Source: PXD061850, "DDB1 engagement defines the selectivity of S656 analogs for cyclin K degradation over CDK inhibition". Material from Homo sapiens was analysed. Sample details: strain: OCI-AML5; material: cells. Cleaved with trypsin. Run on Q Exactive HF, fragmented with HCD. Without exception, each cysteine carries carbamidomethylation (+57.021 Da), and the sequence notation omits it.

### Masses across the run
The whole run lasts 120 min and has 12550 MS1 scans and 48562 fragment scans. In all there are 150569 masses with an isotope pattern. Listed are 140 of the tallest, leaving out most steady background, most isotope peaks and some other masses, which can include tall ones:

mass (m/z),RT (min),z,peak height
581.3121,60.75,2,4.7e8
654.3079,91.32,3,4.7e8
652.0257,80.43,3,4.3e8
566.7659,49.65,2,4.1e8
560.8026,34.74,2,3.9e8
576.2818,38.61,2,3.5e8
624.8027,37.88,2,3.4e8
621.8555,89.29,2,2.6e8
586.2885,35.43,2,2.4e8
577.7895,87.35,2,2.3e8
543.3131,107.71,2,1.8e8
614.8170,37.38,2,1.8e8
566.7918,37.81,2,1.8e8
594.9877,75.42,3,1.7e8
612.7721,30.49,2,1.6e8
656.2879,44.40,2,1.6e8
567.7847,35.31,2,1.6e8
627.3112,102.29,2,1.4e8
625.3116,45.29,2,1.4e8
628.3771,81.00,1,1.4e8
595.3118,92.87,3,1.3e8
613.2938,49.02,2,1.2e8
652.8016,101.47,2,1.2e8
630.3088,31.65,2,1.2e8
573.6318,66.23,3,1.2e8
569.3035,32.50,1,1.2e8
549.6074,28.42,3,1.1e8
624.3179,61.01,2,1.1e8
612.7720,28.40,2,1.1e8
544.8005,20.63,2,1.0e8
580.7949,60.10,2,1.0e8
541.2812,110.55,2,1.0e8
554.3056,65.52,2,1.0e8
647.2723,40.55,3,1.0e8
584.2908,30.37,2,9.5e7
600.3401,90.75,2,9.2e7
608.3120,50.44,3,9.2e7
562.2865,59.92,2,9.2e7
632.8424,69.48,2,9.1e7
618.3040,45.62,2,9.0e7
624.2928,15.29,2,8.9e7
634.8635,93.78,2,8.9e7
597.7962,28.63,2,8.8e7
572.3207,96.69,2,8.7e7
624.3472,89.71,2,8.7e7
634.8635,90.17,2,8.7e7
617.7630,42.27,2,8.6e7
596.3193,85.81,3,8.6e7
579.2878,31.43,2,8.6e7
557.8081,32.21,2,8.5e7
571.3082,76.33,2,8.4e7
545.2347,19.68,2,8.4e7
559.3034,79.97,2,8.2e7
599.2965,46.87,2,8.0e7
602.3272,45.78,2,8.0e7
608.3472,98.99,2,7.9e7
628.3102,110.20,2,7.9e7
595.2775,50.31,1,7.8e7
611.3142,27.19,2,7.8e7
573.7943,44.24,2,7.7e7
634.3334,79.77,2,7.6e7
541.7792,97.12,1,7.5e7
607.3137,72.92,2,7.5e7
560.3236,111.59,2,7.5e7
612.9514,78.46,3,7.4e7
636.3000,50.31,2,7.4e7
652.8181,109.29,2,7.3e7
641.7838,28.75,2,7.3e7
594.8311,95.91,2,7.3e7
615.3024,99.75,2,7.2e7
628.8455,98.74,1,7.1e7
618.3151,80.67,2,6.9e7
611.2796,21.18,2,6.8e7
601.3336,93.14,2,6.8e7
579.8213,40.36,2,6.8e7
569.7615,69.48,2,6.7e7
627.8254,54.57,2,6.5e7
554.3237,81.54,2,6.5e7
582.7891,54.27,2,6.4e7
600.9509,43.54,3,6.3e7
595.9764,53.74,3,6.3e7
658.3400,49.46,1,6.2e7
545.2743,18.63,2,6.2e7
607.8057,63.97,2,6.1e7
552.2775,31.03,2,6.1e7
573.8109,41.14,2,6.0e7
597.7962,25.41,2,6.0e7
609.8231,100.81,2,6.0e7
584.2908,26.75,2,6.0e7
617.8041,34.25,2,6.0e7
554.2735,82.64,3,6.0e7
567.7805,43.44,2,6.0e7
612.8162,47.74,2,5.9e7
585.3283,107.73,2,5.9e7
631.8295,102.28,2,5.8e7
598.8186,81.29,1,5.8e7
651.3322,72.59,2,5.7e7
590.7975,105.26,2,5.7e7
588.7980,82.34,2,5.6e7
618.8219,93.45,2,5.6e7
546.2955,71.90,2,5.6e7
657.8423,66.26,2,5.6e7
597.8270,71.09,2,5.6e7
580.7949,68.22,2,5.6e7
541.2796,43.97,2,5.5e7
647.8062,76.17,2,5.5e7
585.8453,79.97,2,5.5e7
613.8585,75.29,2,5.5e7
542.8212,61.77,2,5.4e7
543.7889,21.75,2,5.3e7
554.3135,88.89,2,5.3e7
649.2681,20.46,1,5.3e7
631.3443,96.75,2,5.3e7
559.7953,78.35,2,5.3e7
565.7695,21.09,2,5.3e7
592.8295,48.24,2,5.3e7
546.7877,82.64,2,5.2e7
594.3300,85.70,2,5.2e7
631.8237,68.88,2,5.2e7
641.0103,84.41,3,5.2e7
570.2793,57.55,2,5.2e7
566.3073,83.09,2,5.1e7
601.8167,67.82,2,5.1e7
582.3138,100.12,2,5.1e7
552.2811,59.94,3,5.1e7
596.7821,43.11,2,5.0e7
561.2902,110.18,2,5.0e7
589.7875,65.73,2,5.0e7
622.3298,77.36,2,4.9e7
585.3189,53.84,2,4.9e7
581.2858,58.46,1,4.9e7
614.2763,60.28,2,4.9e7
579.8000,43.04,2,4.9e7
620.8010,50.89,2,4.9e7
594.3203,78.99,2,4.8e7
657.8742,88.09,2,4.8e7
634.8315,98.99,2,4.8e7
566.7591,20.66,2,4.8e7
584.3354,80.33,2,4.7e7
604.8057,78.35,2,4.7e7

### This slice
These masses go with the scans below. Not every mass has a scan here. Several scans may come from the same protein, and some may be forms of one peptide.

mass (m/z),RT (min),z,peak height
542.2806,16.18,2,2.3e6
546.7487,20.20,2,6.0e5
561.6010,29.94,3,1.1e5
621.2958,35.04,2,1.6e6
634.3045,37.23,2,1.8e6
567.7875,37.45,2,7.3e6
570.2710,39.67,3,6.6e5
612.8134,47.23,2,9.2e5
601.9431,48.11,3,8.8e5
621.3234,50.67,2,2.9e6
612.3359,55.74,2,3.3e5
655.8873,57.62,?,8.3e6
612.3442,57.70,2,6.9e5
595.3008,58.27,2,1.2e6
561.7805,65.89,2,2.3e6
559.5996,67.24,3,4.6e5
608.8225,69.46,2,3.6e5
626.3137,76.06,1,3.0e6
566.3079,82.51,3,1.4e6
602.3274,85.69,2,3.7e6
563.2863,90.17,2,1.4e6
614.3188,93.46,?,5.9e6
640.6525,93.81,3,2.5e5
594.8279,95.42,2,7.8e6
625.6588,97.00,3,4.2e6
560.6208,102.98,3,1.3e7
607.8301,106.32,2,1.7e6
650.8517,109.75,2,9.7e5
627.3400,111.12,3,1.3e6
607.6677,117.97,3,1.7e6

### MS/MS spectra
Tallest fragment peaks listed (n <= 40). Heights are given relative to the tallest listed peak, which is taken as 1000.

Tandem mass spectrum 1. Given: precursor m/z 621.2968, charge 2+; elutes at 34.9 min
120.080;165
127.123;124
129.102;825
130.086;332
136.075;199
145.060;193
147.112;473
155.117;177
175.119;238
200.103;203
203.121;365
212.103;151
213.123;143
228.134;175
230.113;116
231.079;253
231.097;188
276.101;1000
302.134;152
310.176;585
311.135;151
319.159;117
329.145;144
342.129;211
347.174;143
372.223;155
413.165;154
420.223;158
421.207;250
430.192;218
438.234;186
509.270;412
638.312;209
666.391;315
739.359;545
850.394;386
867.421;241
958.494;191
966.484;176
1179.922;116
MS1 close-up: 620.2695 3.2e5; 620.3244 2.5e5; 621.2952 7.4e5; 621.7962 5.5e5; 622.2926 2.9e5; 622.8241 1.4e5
Matched peaks:
y1-H2O	129.102
y1-NH3	130.086
immonium Y	136.075
b2	145.060
y1	147.112
AQ internal	200.103
QT-H2O internal	212.103
VQ internal	228.134
QT internal	230.113
TE internal	231.097
b3	276.101
TEA internal	302.134
y2	310.176
EAQ-H2O internal	311.135
EAQ internal	329.145
y3-H2O	420.223
y3-NH3	421.207
QTEA internal	430.192
y3	438.234
y4	509.270
y5	638.312
y6	739.359
y7-NH3	850.394
y7	867.421
y8	966.484
Candidate sequences:
  SGMVQTEAQYK | 0.99
From: Tyrosine-protein phosphatase non-receptor type 6 (PTPN6, P29350)

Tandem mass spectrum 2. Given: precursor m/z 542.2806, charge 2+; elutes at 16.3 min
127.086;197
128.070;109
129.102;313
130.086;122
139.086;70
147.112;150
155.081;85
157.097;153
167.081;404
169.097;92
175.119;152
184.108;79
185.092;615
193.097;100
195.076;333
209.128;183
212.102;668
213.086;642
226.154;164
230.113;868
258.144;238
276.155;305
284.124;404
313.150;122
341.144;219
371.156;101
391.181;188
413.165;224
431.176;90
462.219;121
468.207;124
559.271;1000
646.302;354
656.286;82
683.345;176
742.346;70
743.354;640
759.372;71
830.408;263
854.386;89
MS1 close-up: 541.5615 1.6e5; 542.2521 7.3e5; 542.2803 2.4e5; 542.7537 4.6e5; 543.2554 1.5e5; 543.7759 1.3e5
Matched peaks:
a1	127.086
b1	155.081
y1	175.119
a2	226.154
y6-NH3	742.346
y6	759.372
y7	830.408
Candidate sequences:
  (+26.02)-QVAQQEAQR | 0.35
  none of these | 0.65
From: Prohibitin-2 (PHB2, Q99623), if the peptide is right

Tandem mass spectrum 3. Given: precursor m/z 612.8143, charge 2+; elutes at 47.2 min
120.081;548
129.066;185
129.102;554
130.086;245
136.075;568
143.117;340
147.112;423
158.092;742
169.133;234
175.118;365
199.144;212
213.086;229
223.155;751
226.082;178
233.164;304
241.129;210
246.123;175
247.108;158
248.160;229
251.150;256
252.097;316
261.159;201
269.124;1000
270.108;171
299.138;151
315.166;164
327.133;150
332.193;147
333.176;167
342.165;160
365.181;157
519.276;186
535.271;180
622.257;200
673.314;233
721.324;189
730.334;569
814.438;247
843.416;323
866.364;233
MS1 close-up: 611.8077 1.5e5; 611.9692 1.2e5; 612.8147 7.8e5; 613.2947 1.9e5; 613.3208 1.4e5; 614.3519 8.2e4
Matched peaks:
y1-H2O	129.102
y1-NH3	130.086
y1	147.112
a2	241.129
b2-NH3	252.097
b2	269.124
GPD internal	270.108
y3-NH3	315.166
y3	332.193
b3-NH3	365.181
y6	673.314
y7	730.334
y8	843.416
Candidate sequences:
  (+26.02)-NQLLGPDENAK | 0.75
  none of these | 0.25
From: Tyrosine-protein phosphatase non-receptor type 6 (PTPN6, P29350), if the peptide is right

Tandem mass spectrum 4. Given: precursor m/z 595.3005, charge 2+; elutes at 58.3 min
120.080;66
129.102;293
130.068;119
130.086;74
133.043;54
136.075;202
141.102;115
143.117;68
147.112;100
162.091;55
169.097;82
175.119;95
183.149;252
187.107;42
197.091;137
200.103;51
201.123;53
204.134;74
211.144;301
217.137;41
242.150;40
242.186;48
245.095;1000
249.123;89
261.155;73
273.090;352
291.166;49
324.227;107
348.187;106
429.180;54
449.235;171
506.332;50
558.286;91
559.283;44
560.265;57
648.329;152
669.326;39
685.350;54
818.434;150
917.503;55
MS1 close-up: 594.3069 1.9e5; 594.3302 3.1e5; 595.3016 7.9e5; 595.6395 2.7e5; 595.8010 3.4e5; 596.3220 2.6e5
Matched peaks:
y1-H2O	129.102
y1-NH3	130.086
y1	147.112
y2-NH3	187.107
AQ internal	200.103
y2	204.134
GIA internal	242.150
a2	245.095
b2	273.090
y3	291.166
y4	348.187
b4	429.180
y5	449.235
y6-H2O	559.283
y6-NH3	560.265
y7	648.329
y9	818.434
y10	917.503
Candidate sequences:
  (+26.02)-DMVGIAQTGSGK | 0.85
  none of these | 0.15
From: Probable ATP-dependent RNA helicase DDX17 (DDX17, Q92841)

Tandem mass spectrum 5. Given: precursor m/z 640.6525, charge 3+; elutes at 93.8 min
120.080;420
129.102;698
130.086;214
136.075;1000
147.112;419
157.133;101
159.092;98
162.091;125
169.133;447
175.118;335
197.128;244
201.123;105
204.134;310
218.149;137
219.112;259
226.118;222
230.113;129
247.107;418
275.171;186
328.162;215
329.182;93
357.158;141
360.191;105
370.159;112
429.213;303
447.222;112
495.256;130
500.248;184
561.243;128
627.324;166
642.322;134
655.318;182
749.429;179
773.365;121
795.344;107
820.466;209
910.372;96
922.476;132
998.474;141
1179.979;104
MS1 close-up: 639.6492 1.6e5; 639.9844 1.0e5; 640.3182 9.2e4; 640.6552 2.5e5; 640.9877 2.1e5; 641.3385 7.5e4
Matched peaks:
immonium F	120.080
y1-H2O	129.102
y1-NH3	130.086
immonium Y	136.075
y1	147.112
a1	162.091
PV-CO internal	169.133
PV internal	197.128
LS internal	201.123
y2	204.134
a2	219.112
PQ internal	226.118
b2	247.107
y3	275.171
b6²⁺	328.162
GLSA internal	329.182
PQM internal	357.158
b3	360.191
b4-H2O	429.213
b4	447.222
y5	495.256
b5-H2O	500.248
PQMFG internal	561.243
a6	627.324
y6	642.322
b6	655.318
y7	773.365
b9	922.476
y9	998.474
Candidate sequences:
  (+26.02)-YGLSAHPVAPQMFGYAGK | 0.90
From: Sterol carrier protein 2 (SCP2, P22307)

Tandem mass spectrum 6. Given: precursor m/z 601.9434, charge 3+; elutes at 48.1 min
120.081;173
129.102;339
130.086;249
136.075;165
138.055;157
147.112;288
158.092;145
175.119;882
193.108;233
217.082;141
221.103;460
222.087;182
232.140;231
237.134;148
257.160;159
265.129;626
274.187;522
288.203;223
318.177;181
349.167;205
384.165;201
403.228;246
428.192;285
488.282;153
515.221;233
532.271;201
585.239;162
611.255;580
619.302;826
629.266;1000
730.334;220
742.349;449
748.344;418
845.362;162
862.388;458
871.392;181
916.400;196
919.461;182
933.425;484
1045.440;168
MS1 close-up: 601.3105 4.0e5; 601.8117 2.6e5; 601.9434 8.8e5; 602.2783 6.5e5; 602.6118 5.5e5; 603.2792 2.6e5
Matched peaks:
immonium Y	136.075
y1-NH3	158.092
y1	175.119
ES internal	217.082
a2	237.134
y2-NH3	257.160
b2	265.129
y2	274.187
y3	403.228
b3	428.192
b4	515.221
y4	532.271
b5-H2O	611.255
y5	619.302
b5	629.266
y6-H2O	730.334
b6	742.349
y6	748.344
y7-NH3	845.362
y7	862.388
b7	871.392
y8-NH3	916.400
y8	933.425
y9-NH3	1045.440
Candidate sequences:
  (+26.02)-THYSNIEANESEEVR | 0.90
From: Calpain small subunit 1 (CAPNS1, P04632)

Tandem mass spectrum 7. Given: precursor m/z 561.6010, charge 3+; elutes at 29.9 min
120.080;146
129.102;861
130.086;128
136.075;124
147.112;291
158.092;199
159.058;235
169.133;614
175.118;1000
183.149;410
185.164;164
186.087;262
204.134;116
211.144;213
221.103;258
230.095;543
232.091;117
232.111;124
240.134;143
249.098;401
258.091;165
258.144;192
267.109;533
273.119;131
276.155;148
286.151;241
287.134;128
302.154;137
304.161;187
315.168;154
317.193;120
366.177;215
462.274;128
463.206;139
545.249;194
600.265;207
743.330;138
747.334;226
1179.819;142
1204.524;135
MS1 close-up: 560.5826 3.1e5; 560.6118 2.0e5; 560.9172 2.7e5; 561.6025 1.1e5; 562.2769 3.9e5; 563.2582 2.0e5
Matched peaks:
immonium F	120.080
y1-NH3	158.092
y1	175.118
b4²⁺	240.134
b2-H2O	249.098
b2	267.109
ANS internal	273.119
y2-NH3	286.151
b3	366.177
y3	463.206
y4	600.265
y5	747.334
y10	1204.524
Candidate sequences:
  EHVIANSGQFHCQR | 0.99
From: Nck-associated protein 1-like (NCKAP1L, P55160)

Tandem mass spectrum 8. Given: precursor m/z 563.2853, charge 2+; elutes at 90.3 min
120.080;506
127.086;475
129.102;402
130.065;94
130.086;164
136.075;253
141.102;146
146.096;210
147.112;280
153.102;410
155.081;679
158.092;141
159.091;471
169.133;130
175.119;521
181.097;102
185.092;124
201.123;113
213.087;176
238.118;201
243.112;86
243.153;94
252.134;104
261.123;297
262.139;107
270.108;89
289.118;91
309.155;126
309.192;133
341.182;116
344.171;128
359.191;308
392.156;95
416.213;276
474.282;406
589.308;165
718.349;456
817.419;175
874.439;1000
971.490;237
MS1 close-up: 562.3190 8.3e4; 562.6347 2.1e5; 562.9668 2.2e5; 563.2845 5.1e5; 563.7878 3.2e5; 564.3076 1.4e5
Matched peaks:
a2	127.086
b2	155.081
y1-NH3	158.092
immonium W	159.091
y1	175.119
b3	252.134
b4	309.155
y2-NH3	344.171
y3	474.282
y4	589.308
y5	718.349
y6	817.419
y7	874.439
y8	971.490
Candidate sequences:
  (+26.02)-AGPGVEDLWR | 0.90
From: Dual specificity protein phosphatase 12 (DUSP12, Q9UNI6)

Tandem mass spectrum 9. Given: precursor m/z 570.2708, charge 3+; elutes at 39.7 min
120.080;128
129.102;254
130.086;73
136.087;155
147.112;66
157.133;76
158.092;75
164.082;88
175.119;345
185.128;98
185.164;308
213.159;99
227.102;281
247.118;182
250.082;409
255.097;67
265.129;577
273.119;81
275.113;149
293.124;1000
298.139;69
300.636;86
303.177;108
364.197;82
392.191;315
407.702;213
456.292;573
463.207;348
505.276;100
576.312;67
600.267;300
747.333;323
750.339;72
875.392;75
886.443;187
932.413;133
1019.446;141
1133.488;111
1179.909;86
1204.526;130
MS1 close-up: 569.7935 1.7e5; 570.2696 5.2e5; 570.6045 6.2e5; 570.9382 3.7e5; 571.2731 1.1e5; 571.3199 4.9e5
Relative to scan 7, the neutral mass is about 26.01 Da heavier. The peaks in common include scan 7's y1, y3, y4, y5 and y10. Moved by the same mass: scan 7's b2 to 293.124, b3 to 392.191.
Matched peaks:
immonium F	120.080
IA-CO internal	157.133
y1-NH3	158.092
y1	175.119
IA internal	185.128
VI-CO internal	185.164
VI internal	213.159
a2	265.129
ANS internal	273.119
b2-H2O	275.113
b2	293.124
y4²⁺	300.636
y2	303.177
a3	364.197
b3	392.191
y3	463.207
b4	505.276
b5	576.312
y4	600.267
y5	747.333
y6	875.392
y7	932.413
y8	1019.446
y9	1133.488
y10	1204.526
Candidate sequences:
  (+26.02)-EHVIANSGQFHCQR | 0.85
  none of these | 0.15
From: Nck-associated protein 1-like (NCKAP1L, P55160)

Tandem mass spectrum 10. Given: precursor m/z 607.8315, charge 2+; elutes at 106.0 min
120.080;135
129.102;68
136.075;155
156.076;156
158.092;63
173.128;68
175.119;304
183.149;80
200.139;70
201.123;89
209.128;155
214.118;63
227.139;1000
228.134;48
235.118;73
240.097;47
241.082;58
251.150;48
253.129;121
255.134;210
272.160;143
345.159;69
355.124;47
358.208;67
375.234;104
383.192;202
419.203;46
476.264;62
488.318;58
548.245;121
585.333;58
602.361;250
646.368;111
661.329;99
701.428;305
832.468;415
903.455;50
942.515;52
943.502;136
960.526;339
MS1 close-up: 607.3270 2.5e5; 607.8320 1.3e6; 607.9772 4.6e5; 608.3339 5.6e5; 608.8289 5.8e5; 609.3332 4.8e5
Matched peaks:
y1-NH3	158.092
IS-CO internal	173.128
y1	175.119
NI-CO internal	200.139
IS internal	201.123
VN internal	214.118
a2	227.139
NI internal	228.134
b2	255.134
MVN internal	345.159
y3-NH3	358.208
y3	375.234
b3	383.192
y4	488.318
y5-NH3	585.333
y5	602.361
y6	701.428
y7	832.468
y8-H2O	942.515
y8-NH3	943.502
y8	960.526
Candidate sequences:
  (+26.02)-DLQMVNISLR | 0.85
  none of these | 0.15
From: Prohibitin-2 (PHB2, Q99623)

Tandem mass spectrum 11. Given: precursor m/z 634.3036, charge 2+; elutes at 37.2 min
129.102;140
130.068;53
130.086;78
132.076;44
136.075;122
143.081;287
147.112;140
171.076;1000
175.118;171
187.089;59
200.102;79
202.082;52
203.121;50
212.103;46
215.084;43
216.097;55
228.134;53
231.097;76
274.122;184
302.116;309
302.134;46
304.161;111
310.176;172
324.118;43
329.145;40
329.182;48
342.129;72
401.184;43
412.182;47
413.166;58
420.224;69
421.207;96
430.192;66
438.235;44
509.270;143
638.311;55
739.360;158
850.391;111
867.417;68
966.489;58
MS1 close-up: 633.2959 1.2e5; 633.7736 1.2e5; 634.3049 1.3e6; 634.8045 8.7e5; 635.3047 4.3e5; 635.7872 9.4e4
Against scan 1, this peptide measures about 26.01 Da heavier. The peaks in common include that scan's y1, y2, y3, y4, y5, y6, y7 and y8. Moved by the same mass: that scan's b2 to 171.076, b3 to 302.116.
Matched peaks:
y1-H2O	129.102
y1-NH3	130.086
immonium Y	136.075
a2	143.081
y1	147.112
b2	171.076
AQ internal	200.102
VQ internal	228.134
TE internal	231.097
a3	274.122
b3	302.116
TEA internal	302.134
y2	310.176
EAQ internal	329.145
VQT internal	329.182
b4	401.184
y3-H2O	420.224
y3-NH3	421.207
QTEA internal	430.192
y3	438.235
y4	509.270
y5	638.311
y6	739.360
y7-NH3	850.391
y7	867.417
y8	966.489
Candidate sequences:
  (+26.02)-SGMVQTEAQYK | 0.85
  none of these | 0.15
From: Tyrosine-protein phosphatase non-receptor type 6 (PTPN6, P29350)

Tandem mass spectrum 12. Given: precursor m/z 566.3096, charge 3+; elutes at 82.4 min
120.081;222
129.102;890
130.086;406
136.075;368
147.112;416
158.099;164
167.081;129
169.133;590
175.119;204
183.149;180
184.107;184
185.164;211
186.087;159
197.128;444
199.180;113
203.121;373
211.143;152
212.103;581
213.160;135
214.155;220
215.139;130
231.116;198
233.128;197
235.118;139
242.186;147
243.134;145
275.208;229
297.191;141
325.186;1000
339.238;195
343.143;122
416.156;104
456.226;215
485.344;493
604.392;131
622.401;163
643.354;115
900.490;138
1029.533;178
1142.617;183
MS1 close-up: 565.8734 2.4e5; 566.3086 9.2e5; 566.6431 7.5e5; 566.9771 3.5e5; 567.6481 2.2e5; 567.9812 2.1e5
Matched peaks:
y1-H2O	129.102
y1-NH3	130.086
immonium Y	136.075
y1	147.112
a2	169.133
PL-CO internal	183.149
VL-CO internal	185.164
GQ internal	186.087
b2	197.128
MV-CO internal	203.121
PL internal	211.143
VL internal	213.160
LE-CO internal	215.139
MV internal	231.116
HP internal	235.118
LK internal	242.186
LE internal	243.134
y2	275.208
a3	297.191
b3	325.186
PLK internal	339.238
YDH internal	416.156
b4	456.226
y4	485.344
y5	622.401
y7	900.490
y8	1029.533
y9	1142.617
Candidate sequences:
  (+26.02)-LGQMVLEYDHPLKK | 0.90
From: Nck-associated protein 1-like (NCKAP1L, P55160)

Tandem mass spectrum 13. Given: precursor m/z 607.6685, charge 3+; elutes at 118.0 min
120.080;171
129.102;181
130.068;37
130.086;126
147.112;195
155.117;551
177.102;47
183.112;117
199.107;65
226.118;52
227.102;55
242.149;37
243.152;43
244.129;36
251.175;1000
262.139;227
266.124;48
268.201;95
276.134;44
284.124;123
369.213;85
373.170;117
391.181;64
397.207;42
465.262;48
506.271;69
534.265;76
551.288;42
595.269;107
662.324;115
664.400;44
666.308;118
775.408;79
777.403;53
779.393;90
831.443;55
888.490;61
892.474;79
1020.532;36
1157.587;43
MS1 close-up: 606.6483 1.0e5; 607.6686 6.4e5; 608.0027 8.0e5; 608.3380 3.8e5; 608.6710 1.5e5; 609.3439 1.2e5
Matched peaks:
immonium F	120.080
y1-H2O	129.102
y1-NH3	130.086
y1	147.112
PE-CO internal	199.107
PE internal	227.102
QL internal	242.149
y2-H2O	244.129
b2-NH3	251.175
y2	262.139
HQ internal	266.124
b2	268.201
AGF internal	276.134
PEG internal	284.124
y3-H2O	373.170
y3	391.181
PEGL internal	397.207
b8²⁺	465.262
PEGLH internal	534.265
y5	595.269
PEGLHQ internal	662.324
b6	664.400
y6	666.308
y14²⁺	777.403
y7	779.393
y8	892.474
y9	1020.532
y10	1157.587
Candidate sequences:
  (+26.02)-LKPEGLHQLLAGFEDK | 0.85
  none of these | 0.15
From: Inosine triphosphate pyrophosphatase (ITPA, Q9BY32)

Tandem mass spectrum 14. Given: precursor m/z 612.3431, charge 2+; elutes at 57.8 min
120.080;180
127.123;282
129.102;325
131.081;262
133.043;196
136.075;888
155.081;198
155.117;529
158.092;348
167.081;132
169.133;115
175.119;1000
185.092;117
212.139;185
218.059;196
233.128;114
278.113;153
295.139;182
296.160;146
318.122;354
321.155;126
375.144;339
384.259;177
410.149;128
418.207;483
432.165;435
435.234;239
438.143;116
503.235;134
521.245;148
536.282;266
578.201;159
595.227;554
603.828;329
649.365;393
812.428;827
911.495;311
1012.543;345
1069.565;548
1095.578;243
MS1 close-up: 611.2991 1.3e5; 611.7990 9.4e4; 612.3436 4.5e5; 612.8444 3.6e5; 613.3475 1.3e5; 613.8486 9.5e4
Matched peaks:
a1	127.123
immonium Y	136.075
b1	155.117
y1-NH3	158.092
y1	175.119
b2	212.139
b3-NH3	296.160
y2-NH3	321.155
y3-NH3	418.207
y3	435.234
y4	536.282
parent-NH3²⁺	603.828
y5	649.365
y6	812.428
y7	911.495
y8	1012.543
y9	1069.565
Candidate sequences:
  (+26.02)-KGTVYLTPYR | 0.90
From: WW domain-binding protein 2 (WBP2, Q969T9)

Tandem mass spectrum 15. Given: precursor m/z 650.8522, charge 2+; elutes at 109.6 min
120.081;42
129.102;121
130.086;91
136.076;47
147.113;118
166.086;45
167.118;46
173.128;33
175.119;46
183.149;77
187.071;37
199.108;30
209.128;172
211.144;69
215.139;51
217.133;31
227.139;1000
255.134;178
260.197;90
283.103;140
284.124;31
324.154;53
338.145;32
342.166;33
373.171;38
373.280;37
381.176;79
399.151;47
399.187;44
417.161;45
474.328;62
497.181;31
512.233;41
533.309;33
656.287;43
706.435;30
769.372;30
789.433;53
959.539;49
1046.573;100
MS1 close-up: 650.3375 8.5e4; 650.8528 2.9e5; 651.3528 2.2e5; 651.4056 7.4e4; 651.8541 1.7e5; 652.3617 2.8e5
Matched peaks:
y1-H2O	129.102
y1-NH3	130.086
y1	147.113
DA internal	187.071
TL internal	215.139
a2	227.139
b2	255.134
y2	260.197
b3-H2O	324.154
b3	342.166
SGLD internal	373.171
y3	373.280
b4-H2O	381.176
b4	399.187
DAET internal	417.161
y4	474.328
y7	789.433
y9	959.539
y10	1046.573
Candidate sequences:
  (+26.02)-DLSGLDAETLLK | 0.85
  none of these | 0.15
From: Tyrosine-protein phosphatase non-receptor type 6 (PTPN6, P29350)

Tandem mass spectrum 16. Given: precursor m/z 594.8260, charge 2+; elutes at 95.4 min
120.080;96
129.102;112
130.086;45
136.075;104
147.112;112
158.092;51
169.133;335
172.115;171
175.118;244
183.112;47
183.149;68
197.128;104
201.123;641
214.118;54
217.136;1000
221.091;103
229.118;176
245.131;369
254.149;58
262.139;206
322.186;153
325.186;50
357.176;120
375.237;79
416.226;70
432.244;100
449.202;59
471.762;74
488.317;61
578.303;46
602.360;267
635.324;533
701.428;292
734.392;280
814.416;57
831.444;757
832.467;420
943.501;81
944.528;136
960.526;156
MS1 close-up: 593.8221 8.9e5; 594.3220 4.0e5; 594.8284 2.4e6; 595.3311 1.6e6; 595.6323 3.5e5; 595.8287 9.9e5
Relative to scan 10, the neutral mass is about 26.01 Da lighter. The peaks in common include scan 10's y1, y3, y4, y5, y6, y7 and y8. Moved by the same mass: scan 10's b2 to 229.118, b3 to 357.176.
Matched peaks:
y1-NH3	158.092
y1	175.118
a2	201.123
b2	229.118
b3	357.176
y3	375.237
y8-H2O²⁺	471.762
y4	488.317
y5	602.360
y6	701.428
b7	814.416
y7	832.467
y8-NH3	943.501
y8	960.526
Candidate sequences:
  DLQMVNISLR | 0.99
From: Prohibitin-2 (PHB2, Q99623)

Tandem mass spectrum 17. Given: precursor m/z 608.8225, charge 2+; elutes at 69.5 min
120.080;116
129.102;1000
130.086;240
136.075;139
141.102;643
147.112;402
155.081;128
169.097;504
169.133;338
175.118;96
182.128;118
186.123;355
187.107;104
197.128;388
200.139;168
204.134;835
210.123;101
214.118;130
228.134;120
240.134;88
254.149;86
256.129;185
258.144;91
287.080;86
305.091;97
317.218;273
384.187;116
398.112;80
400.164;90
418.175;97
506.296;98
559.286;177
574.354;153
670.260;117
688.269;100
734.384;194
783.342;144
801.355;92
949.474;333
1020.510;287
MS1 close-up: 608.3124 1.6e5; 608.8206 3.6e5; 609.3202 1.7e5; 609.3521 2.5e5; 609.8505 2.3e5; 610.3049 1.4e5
Matched peaks:
y1-H2O	129.102
y1-NH3	130.086
PA-CO internal	141.102
y1	147.112
PA internal	169.097
a2	169.133
y2-H2O	186.123
y2-NH3	187.107
b2	197.128
y2	204.134
GSL-H2O internal	240.134
PAS internal	256.129
GSL internal	258.144
CGS-H2O internal	287.080
CGS internal	305.091
y3	317.218
PASQ internal	384.187
CGSL internal	418.175
y11²⁺	559.286
y6	574.354
y7	734.384
y9	949.474
y10	1020.510
Candidate sequences:
  VPASQCGSLIGK | 0.99
From: Poly(rC)-binding protein 2 (PCBP2, Q15366) (or a close relative)

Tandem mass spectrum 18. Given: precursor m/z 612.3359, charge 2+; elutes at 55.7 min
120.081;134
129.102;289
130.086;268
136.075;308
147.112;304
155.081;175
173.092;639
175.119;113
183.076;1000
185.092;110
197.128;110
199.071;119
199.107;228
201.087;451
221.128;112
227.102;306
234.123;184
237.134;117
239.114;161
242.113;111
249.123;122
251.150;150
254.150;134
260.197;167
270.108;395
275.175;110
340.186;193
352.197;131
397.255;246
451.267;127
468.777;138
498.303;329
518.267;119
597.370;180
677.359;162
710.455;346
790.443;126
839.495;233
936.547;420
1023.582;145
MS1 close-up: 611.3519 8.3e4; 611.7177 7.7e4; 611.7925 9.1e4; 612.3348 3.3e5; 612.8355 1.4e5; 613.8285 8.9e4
Matched peaks:
y1-H2O	129.102
y1-NH3	130.086
y1	147.112
a2	173.092
b2-H2O	183.076
SP internal	185.092
PE-CO internal	199.107
b2	201.087
PE internal	227.102
TH internal	239.114
HL internal	251.150
y2	260.197
b3-H2O	270.108
PEL internal	340.186
THL internal	352.197
y3	397.255
LVTH internal	451.267
y8²⁺	468.777
y4	498.303
y5	597.370
PELVTH internal	677.359
y6	710.455
y7	839.495
y8	936.547
y9	1023.582
Candidate sequences:
  (+26.02)-SSSPELVTHLK | 0.85
  none of these | 0.15
From: Rho GTPase-activating protein 1 (ARHGAP1, Q07960)

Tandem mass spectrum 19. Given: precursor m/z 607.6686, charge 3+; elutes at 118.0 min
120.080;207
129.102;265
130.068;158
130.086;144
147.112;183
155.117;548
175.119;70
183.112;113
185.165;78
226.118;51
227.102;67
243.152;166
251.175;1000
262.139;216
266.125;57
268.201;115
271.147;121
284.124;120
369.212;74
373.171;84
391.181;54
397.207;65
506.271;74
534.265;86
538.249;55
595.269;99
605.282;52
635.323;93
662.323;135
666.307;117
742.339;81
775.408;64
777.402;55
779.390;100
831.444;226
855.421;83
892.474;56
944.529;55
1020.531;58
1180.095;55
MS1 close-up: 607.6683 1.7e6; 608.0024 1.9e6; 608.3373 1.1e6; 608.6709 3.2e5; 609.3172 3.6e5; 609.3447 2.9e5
Same precursor as scan 13 and at about the same time. Shared peaks include scan 13's y2, y3, y5, y6, y7, y8, y9 and y14²⁺.
Matched peaks:
immonium F	120.080
y1-H2O	129.102
y1-NH3	130.086
y1	147.112
PE internal	227.102
b2-NH3	251.175
y2	262.139
HQ internal	266.125
b2	268.201
PEG internal	284.124
y3-H2O	373.171
y3	391.181
PEGL internal	397.207
PEGLH internal	534.265
y4	538.249
y5	595.269
PEGLHQ internal	662.323
y6	666.307
y14²⁺	777.402
y7	779.390
y8	892.474
y9	1020.531
Candidate sequences:
  (+26.02)-LKPEGLHQLLAGFEDK | 0.85
  none of these | 0.15
From: Inosine triphosphate pyrophosphatase (ITPA, Q9BY32)

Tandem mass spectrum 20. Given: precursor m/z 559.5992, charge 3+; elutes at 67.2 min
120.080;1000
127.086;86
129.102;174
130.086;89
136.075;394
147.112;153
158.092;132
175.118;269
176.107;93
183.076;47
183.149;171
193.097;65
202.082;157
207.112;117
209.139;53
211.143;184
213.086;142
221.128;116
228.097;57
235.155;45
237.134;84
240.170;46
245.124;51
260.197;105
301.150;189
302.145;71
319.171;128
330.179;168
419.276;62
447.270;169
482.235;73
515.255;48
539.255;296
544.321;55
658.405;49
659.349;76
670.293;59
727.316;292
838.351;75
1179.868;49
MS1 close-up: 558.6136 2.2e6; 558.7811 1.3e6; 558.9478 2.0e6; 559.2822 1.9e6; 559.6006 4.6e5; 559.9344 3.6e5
Matched peaks:
immonium Y	136.075
y1-NH3	158.092
y1	175.118
a2	183.149
VH-CO internal	209.139
b2	211.143
PD internal	213.086
VH internal	237.134
y2-NH3	245.124
y3-NH3	302.145
y3	319.171
b6²⁺	330.179
a4	419.276
b4	447.270
y4	482.235
y5	539.255
b5	544.321
b6	659.349
y6	670.293
y7	727.316
y8-NH3	838.351
Candidate sequences:
  (+26.02)-IAVHPDYQGMGYGSR | 0.90
From: RNA cytidine acetyltransferase (NAT10, Q9H0A0)

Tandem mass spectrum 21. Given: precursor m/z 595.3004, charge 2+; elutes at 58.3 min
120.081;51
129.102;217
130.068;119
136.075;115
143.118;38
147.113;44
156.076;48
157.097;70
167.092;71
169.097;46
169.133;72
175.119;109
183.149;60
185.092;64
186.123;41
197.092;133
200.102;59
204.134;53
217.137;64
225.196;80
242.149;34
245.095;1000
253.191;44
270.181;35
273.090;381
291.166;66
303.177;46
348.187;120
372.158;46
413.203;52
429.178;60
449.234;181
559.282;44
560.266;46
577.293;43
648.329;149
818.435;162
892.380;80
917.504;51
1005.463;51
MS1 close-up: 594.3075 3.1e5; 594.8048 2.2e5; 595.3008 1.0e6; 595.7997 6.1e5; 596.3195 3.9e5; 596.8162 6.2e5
The same precursor as scan 4 and at about the same time. Recurring here: scan 4's y1, y2, y3, y4, y5, y7, y9 and y10.
Matched peaks:
y1-H2O	129.102
y1	147.113
VG internal	157.097
y2-H2O	186.123
AQ internal	200.102
y2	204.134
GIA internal	242.149
a2	245.095
VGI internal	270.181
b2	273.090
y3	291.166
y4	348.187
b3	372.158
b4	429.178
y5	449.234
y6-H2O	559.282
y6-NH3	560.266
y6	577.293
y7	648.329
y9	818.435
y10	917.504
Candidate sequences:
  (+26.02)-DMVGIAQTGSGK | 0.85
  none of these | 0.15
From: Probable ATP-dependent RNA helicase DDX17 (DDX17, Q92841)

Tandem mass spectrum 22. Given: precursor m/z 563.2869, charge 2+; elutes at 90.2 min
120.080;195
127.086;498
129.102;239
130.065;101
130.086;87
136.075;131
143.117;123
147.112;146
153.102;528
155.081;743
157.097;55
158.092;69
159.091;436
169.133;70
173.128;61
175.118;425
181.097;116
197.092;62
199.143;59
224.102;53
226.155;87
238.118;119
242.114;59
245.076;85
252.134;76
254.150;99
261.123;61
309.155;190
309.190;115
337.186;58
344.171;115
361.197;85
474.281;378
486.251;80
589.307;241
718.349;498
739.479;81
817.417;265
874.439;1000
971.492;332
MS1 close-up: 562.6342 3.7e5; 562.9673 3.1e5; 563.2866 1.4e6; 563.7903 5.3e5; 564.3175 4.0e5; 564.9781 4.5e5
Same precursor as scan 8 and at about the same time. Recurring here: scan 8's b4, y1, y3, y4, y5, y6, y7 and y8.
Matched peaks:
a2	127.086
GV-CO internal	129.102
b2	155.081
GV internal	157.097
y1-NH3	158.092
immonium W	159.091
y1	175.118
ED internal	245.076
b3	252.134
PGV internal	254.150
b4	309.155
y2-NH3	344.171
y2	361.197
y3	474.281
y8²⁺	486.251
y4	589.307
y5	718.349
y6	817.417
y7	874.439
y8	971.492
Candidate sequences:
  (+26.02)-AGPGVEDLWR | 0.90
From: Dual specificity protein phosphatase 12 (DUSP12, Q9UNI6)

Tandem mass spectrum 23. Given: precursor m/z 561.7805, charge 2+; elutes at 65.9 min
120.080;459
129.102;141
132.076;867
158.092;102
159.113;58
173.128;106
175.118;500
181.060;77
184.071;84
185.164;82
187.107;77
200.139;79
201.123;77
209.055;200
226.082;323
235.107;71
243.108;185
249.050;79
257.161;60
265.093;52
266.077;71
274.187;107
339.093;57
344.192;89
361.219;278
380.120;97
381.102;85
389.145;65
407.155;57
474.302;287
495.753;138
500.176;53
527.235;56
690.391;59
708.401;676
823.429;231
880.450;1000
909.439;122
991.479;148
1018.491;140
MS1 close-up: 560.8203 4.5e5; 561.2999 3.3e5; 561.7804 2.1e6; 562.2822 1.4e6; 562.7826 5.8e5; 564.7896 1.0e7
Matched peaks:
immonium F	120.080
y1-NH3	158.092
SV-CO internal	159.113
SL-CO internal	173.128
y1	175.118
SV internal	187.107
SL internal	201.123
b2-NH3	226.082
FS internal	235.107
b2	243.108
y2-NH3	257.161
y2	274.187
y3-NH3	344.192
y3	361.219
GDFS internal	407.155
y4	474.302
y9-H2O²⁺	495.753
y6-H2O	690.391
y6	708.401
y7	823.429
y8	880.450
y9-NH3	991.479
Candidate sequences:
  NQGDFSLSVR | 0.99
From: Tyrosine-protein phosphatase non-receptor type 6 (PTPN6, P29350)

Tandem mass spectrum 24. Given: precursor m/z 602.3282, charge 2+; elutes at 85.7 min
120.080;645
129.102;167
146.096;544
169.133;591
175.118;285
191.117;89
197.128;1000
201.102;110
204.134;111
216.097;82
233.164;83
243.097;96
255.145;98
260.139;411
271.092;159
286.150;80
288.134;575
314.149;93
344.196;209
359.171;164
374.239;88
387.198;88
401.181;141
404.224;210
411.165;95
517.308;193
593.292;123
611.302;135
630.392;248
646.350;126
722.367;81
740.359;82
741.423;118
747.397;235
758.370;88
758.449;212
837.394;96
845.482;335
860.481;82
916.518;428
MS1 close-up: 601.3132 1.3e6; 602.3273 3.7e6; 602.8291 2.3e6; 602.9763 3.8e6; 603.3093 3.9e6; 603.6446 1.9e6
Matched peaks:
immonium F	120.080
a1	146.096
y1	175.118
SQ internal	216.097
a2	260.139
y2-NH3	286.150
b2	288.134
b3	359.171
y3-NH3	387.198
y3	404.224
y4	517.308
y5	630.392
y6-NH3	741.423
y6	758.449
y7	845.482
y8	916.518
Candidate sequences:
  (+26.02)-FNASQLITQR | 0.85
  none of these | 0.15
From: Prohibitin-2 (PHB2, Q99623)

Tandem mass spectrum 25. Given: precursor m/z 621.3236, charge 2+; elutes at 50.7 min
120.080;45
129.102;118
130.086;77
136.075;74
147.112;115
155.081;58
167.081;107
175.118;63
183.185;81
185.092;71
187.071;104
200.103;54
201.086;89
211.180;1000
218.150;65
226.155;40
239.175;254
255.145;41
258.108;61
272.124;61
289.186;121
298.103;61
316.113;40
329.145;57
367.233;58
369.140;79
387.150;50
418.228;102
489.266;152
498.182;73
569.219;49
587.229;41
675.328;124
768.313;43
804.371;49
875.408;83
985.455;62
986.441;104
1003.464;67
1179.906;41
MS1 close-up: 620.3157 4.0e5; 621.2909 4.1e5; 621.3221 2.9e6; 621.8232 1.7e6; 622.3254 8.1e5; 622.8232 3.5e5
Matched peaks:
y1-H2O	129.102
y1-NH3	130.086
y1	147.112
EG internal	187.071
QA internal	200.103
AE internal	201.086
a2	211.180
y2	218.150
b2	239.175
AEG internal	258.108
AEA internal	272.124
y3	289.186
EGE-H2O internal	298.103
EGE internal	316.113
QAE internal	329.145
b3	367.233
AEGE internal	387.150
y4	418.228
y5	489.266
y7	675.328
y8	804.371
y9	875.408
y10-H2O	985.455
y10-NH3	986.441
y10	1003.464
Candidate sequences:
  (+26.02)-IVQAEGEAEAAK | 0.80
  none of these | 0.20
From: Prohibitin-2 (PHB2, Q99623), if the peptide is right

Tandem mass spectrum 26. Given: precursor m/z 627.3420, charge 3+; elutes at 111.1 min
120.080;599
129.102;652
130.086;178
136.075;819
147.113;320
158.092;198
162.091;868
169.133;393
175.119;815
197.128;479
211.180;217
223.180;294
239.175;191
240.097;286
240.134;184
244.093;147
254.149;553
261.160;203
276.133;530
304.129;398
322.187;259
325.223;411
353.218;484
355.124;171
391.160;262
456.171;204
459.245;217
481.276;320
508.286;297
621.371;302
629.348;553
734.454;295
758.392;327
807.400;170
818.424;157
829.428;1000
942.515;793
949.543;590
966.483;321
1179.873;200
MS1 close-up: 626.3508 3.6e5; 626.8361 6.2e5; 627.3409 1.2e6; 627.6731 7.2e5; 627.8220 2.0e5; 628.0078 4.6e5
Matched peaks:
immonium F	120.080
y1-NH3	158.092
a2	169.133
y1	175.119
b2	197.128
QD internal	244.093
b3	254.149
y2	322.187
a4	325.223
b4	353.218
y3	459.245
b5	481.276
y5	629.348
y6	758.392
b8-H2O	807.400
y7	829.428
y8	942.515
Candidate sequences:
  (+26.02)-IGGVQQDTILAEGLHFR | 0.90
From: Prohibitin-2 (PHB2, Q99623)

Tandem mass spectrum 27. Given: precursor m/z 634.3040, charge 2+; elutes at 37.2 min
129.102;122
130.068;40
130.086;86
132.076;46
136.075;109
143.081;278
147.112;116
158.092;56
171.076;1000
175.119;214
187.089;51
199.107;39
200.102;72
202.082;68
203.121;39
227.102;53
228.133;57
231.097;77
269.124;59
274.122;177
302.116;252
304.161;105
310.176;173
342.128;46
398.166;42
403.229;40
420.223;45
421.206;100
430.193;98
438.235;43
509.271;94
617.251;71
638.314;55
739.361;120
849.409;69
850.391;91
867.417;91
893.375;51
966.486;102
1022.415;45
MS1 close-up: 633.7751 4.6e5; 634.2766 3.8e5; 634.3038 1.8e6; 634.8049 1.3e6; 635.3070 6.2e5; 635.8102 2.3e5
Same precursor as scan 11 and at about the same time. The peaks in common include that scan's y1, y2, y3, y4, y5, y6, y7 and y8.
Matched peaks:
y1-H2O	129.102
y1-NH3	130.086
immonium Y	136.075
a2	143.081
y1	147.112
b2	171.076
AQ internal	200.102
VQ internal	228.133
TE internal	231.097
a3	274.122
b3	302.116
y2	310.176
y3-H2O	420.223
y3-NH3	421.206
QTEA internal	430.193
y3	438.235
y4	509.271
y5	638.314
y6	739.361
y7-H2O	849.409
y7-NH3	850.391
y7	867.417
y8	966.486
Candidate sequences:
  (+26.02)-SGMVQTEAQYK | 0.85
  none of these | 0.15
From: Tyrosine-protein phosphatase non-receptor type 6 (PTPN6, P29350)

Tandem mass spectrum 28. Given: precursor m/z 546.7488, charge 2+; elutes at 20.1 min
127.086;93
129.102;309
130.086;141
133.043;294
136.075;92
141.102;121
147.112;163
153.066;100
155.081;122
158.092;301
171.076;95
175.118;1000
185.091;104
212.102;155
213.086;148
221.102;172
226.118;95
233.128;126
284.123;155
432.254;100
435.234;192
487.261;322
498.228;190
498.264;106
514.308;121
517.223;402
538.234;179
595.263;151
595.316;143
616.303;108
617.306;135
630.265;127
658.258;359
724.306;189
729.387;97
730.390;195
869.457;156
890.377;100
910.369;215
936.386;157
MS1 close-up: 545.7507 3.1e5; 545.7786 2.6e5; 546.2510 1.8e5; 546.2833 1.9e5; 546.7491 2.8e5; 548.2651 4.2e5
Matched peaks:
immonium C(cam)	133.043
immonium Y	136.075
y1-NH3	158.092
y1	175.118
y3	435.234
b4	498.228
parent-NH3²⁺	538.234
y4	595.263
a5	630.265
b5	658.258
y5	724.306
y7	910.369
Candidate sequences:
  (+26.02)-RGEECPYR | 0.80
  none of these | 0.20
From: Pre-mRNA-splicing factor RBM22 (RBM22, Q9NW64), if the peptide is right

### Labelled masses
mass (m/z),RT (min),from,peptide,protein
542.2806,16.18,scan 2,(+26.02)-QVAQQEAQR (only a guess),"PHB2, if the peptide is right"
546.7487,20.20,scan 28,(+26.02)-RGEECPYR (uncertain),"RBM22, if the peptide is right"
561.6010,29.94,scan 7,EHVIANSGQFHCQR,NCKAP1L
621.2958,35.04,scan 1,SGMVQTEAQYK,PTPN6
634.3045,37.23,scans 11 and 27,(+26.02)-SGMVQTEAQYK,PTPN6
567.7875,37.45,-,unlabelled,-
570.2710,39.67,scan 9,(+26.02)-EHVIANSGQFHCQR,NCKAP1L
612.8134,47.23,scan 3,(+26.02)-NQLLGPDENAK (uncertain),"PTPN6, if the peptide is right"
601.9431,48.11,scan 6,(+26.02)-THYSNIEANESEEVR,CAPNS1
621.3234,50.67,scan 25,(+26.02)-IVQAEGEAEAAK (uncertain),"PHB2, if the peptide is right"
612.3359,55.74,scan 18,(+26.02)-SSSPELVTHLK,ARHGAP1
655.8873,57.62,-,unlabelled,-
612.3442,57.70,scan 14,(+26.02)-KGTVYLTPYR,WBP2
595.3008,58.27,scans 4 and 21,(+26.02)-DMVGIAQTGSGK,DDX17
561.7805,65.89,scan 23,NQGDFSLSVR,PTPN6
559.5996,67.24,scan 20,(+26.02)-IAVHPDYQGMGYGSR,NAT10
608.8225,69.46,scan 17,VPASQCGSLIGK,PCBP2 (or a close relative)
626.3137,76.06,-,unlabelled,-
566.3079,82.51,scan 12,(+26.02)-LGQMVLEYDHPLKK,NCKAP1L
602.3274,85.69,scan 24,(+26.02)-FNASQLITQR,PHB2
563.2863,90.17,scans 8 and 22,(+26.02)-AGPGVEDLWR,DUSP12
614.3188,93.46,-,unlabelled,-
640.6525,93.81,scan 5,(+26.02)-YGLSAHPVAPQMFGYAGK,SCP2
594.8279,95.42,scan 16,DLQMVNISLR,PHB2
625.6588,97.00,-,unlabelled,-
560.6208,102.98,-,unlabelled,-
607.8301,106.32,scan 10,(+26.02)-DLQMVNISLR,PHB2
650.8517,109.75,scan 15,(+26.02)-DLSGLDAETLLK,PTPN6
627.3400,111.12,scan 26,(+26.02)-IGGVQQDTILAEGLHFR,PHB2
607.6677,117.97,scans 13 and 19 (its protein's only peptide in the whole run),(+26.02)-LKPEGLHQLLAGFEDK,ITPA (rests on one peptide)

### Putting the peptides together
- Scans 1, 11, 15, 23 and 27: 3 peptides of Tyrosine-protein phosphatase non-receptor type 6 (PTPN6, P29350). These scans cover residues 8-19, 35-44 and 496-506 of its 595 residues. Scan 3 may belong here too.
- Scans 7, 9 and 12: 2 peptides of Nck-associated protein 1-like (NCKAP1L, P55160). These scans cover residues 176-189 and 327-340 of its 1127 residues.
- Scans 10, 16, 24 and 26: 3 peptides of Prohibitin-2 (PHB2, Q99623). These scans cover residues 55-71, 98-107 and 148-157 of its 299 residues. Scans 2 and 25 may belong here too.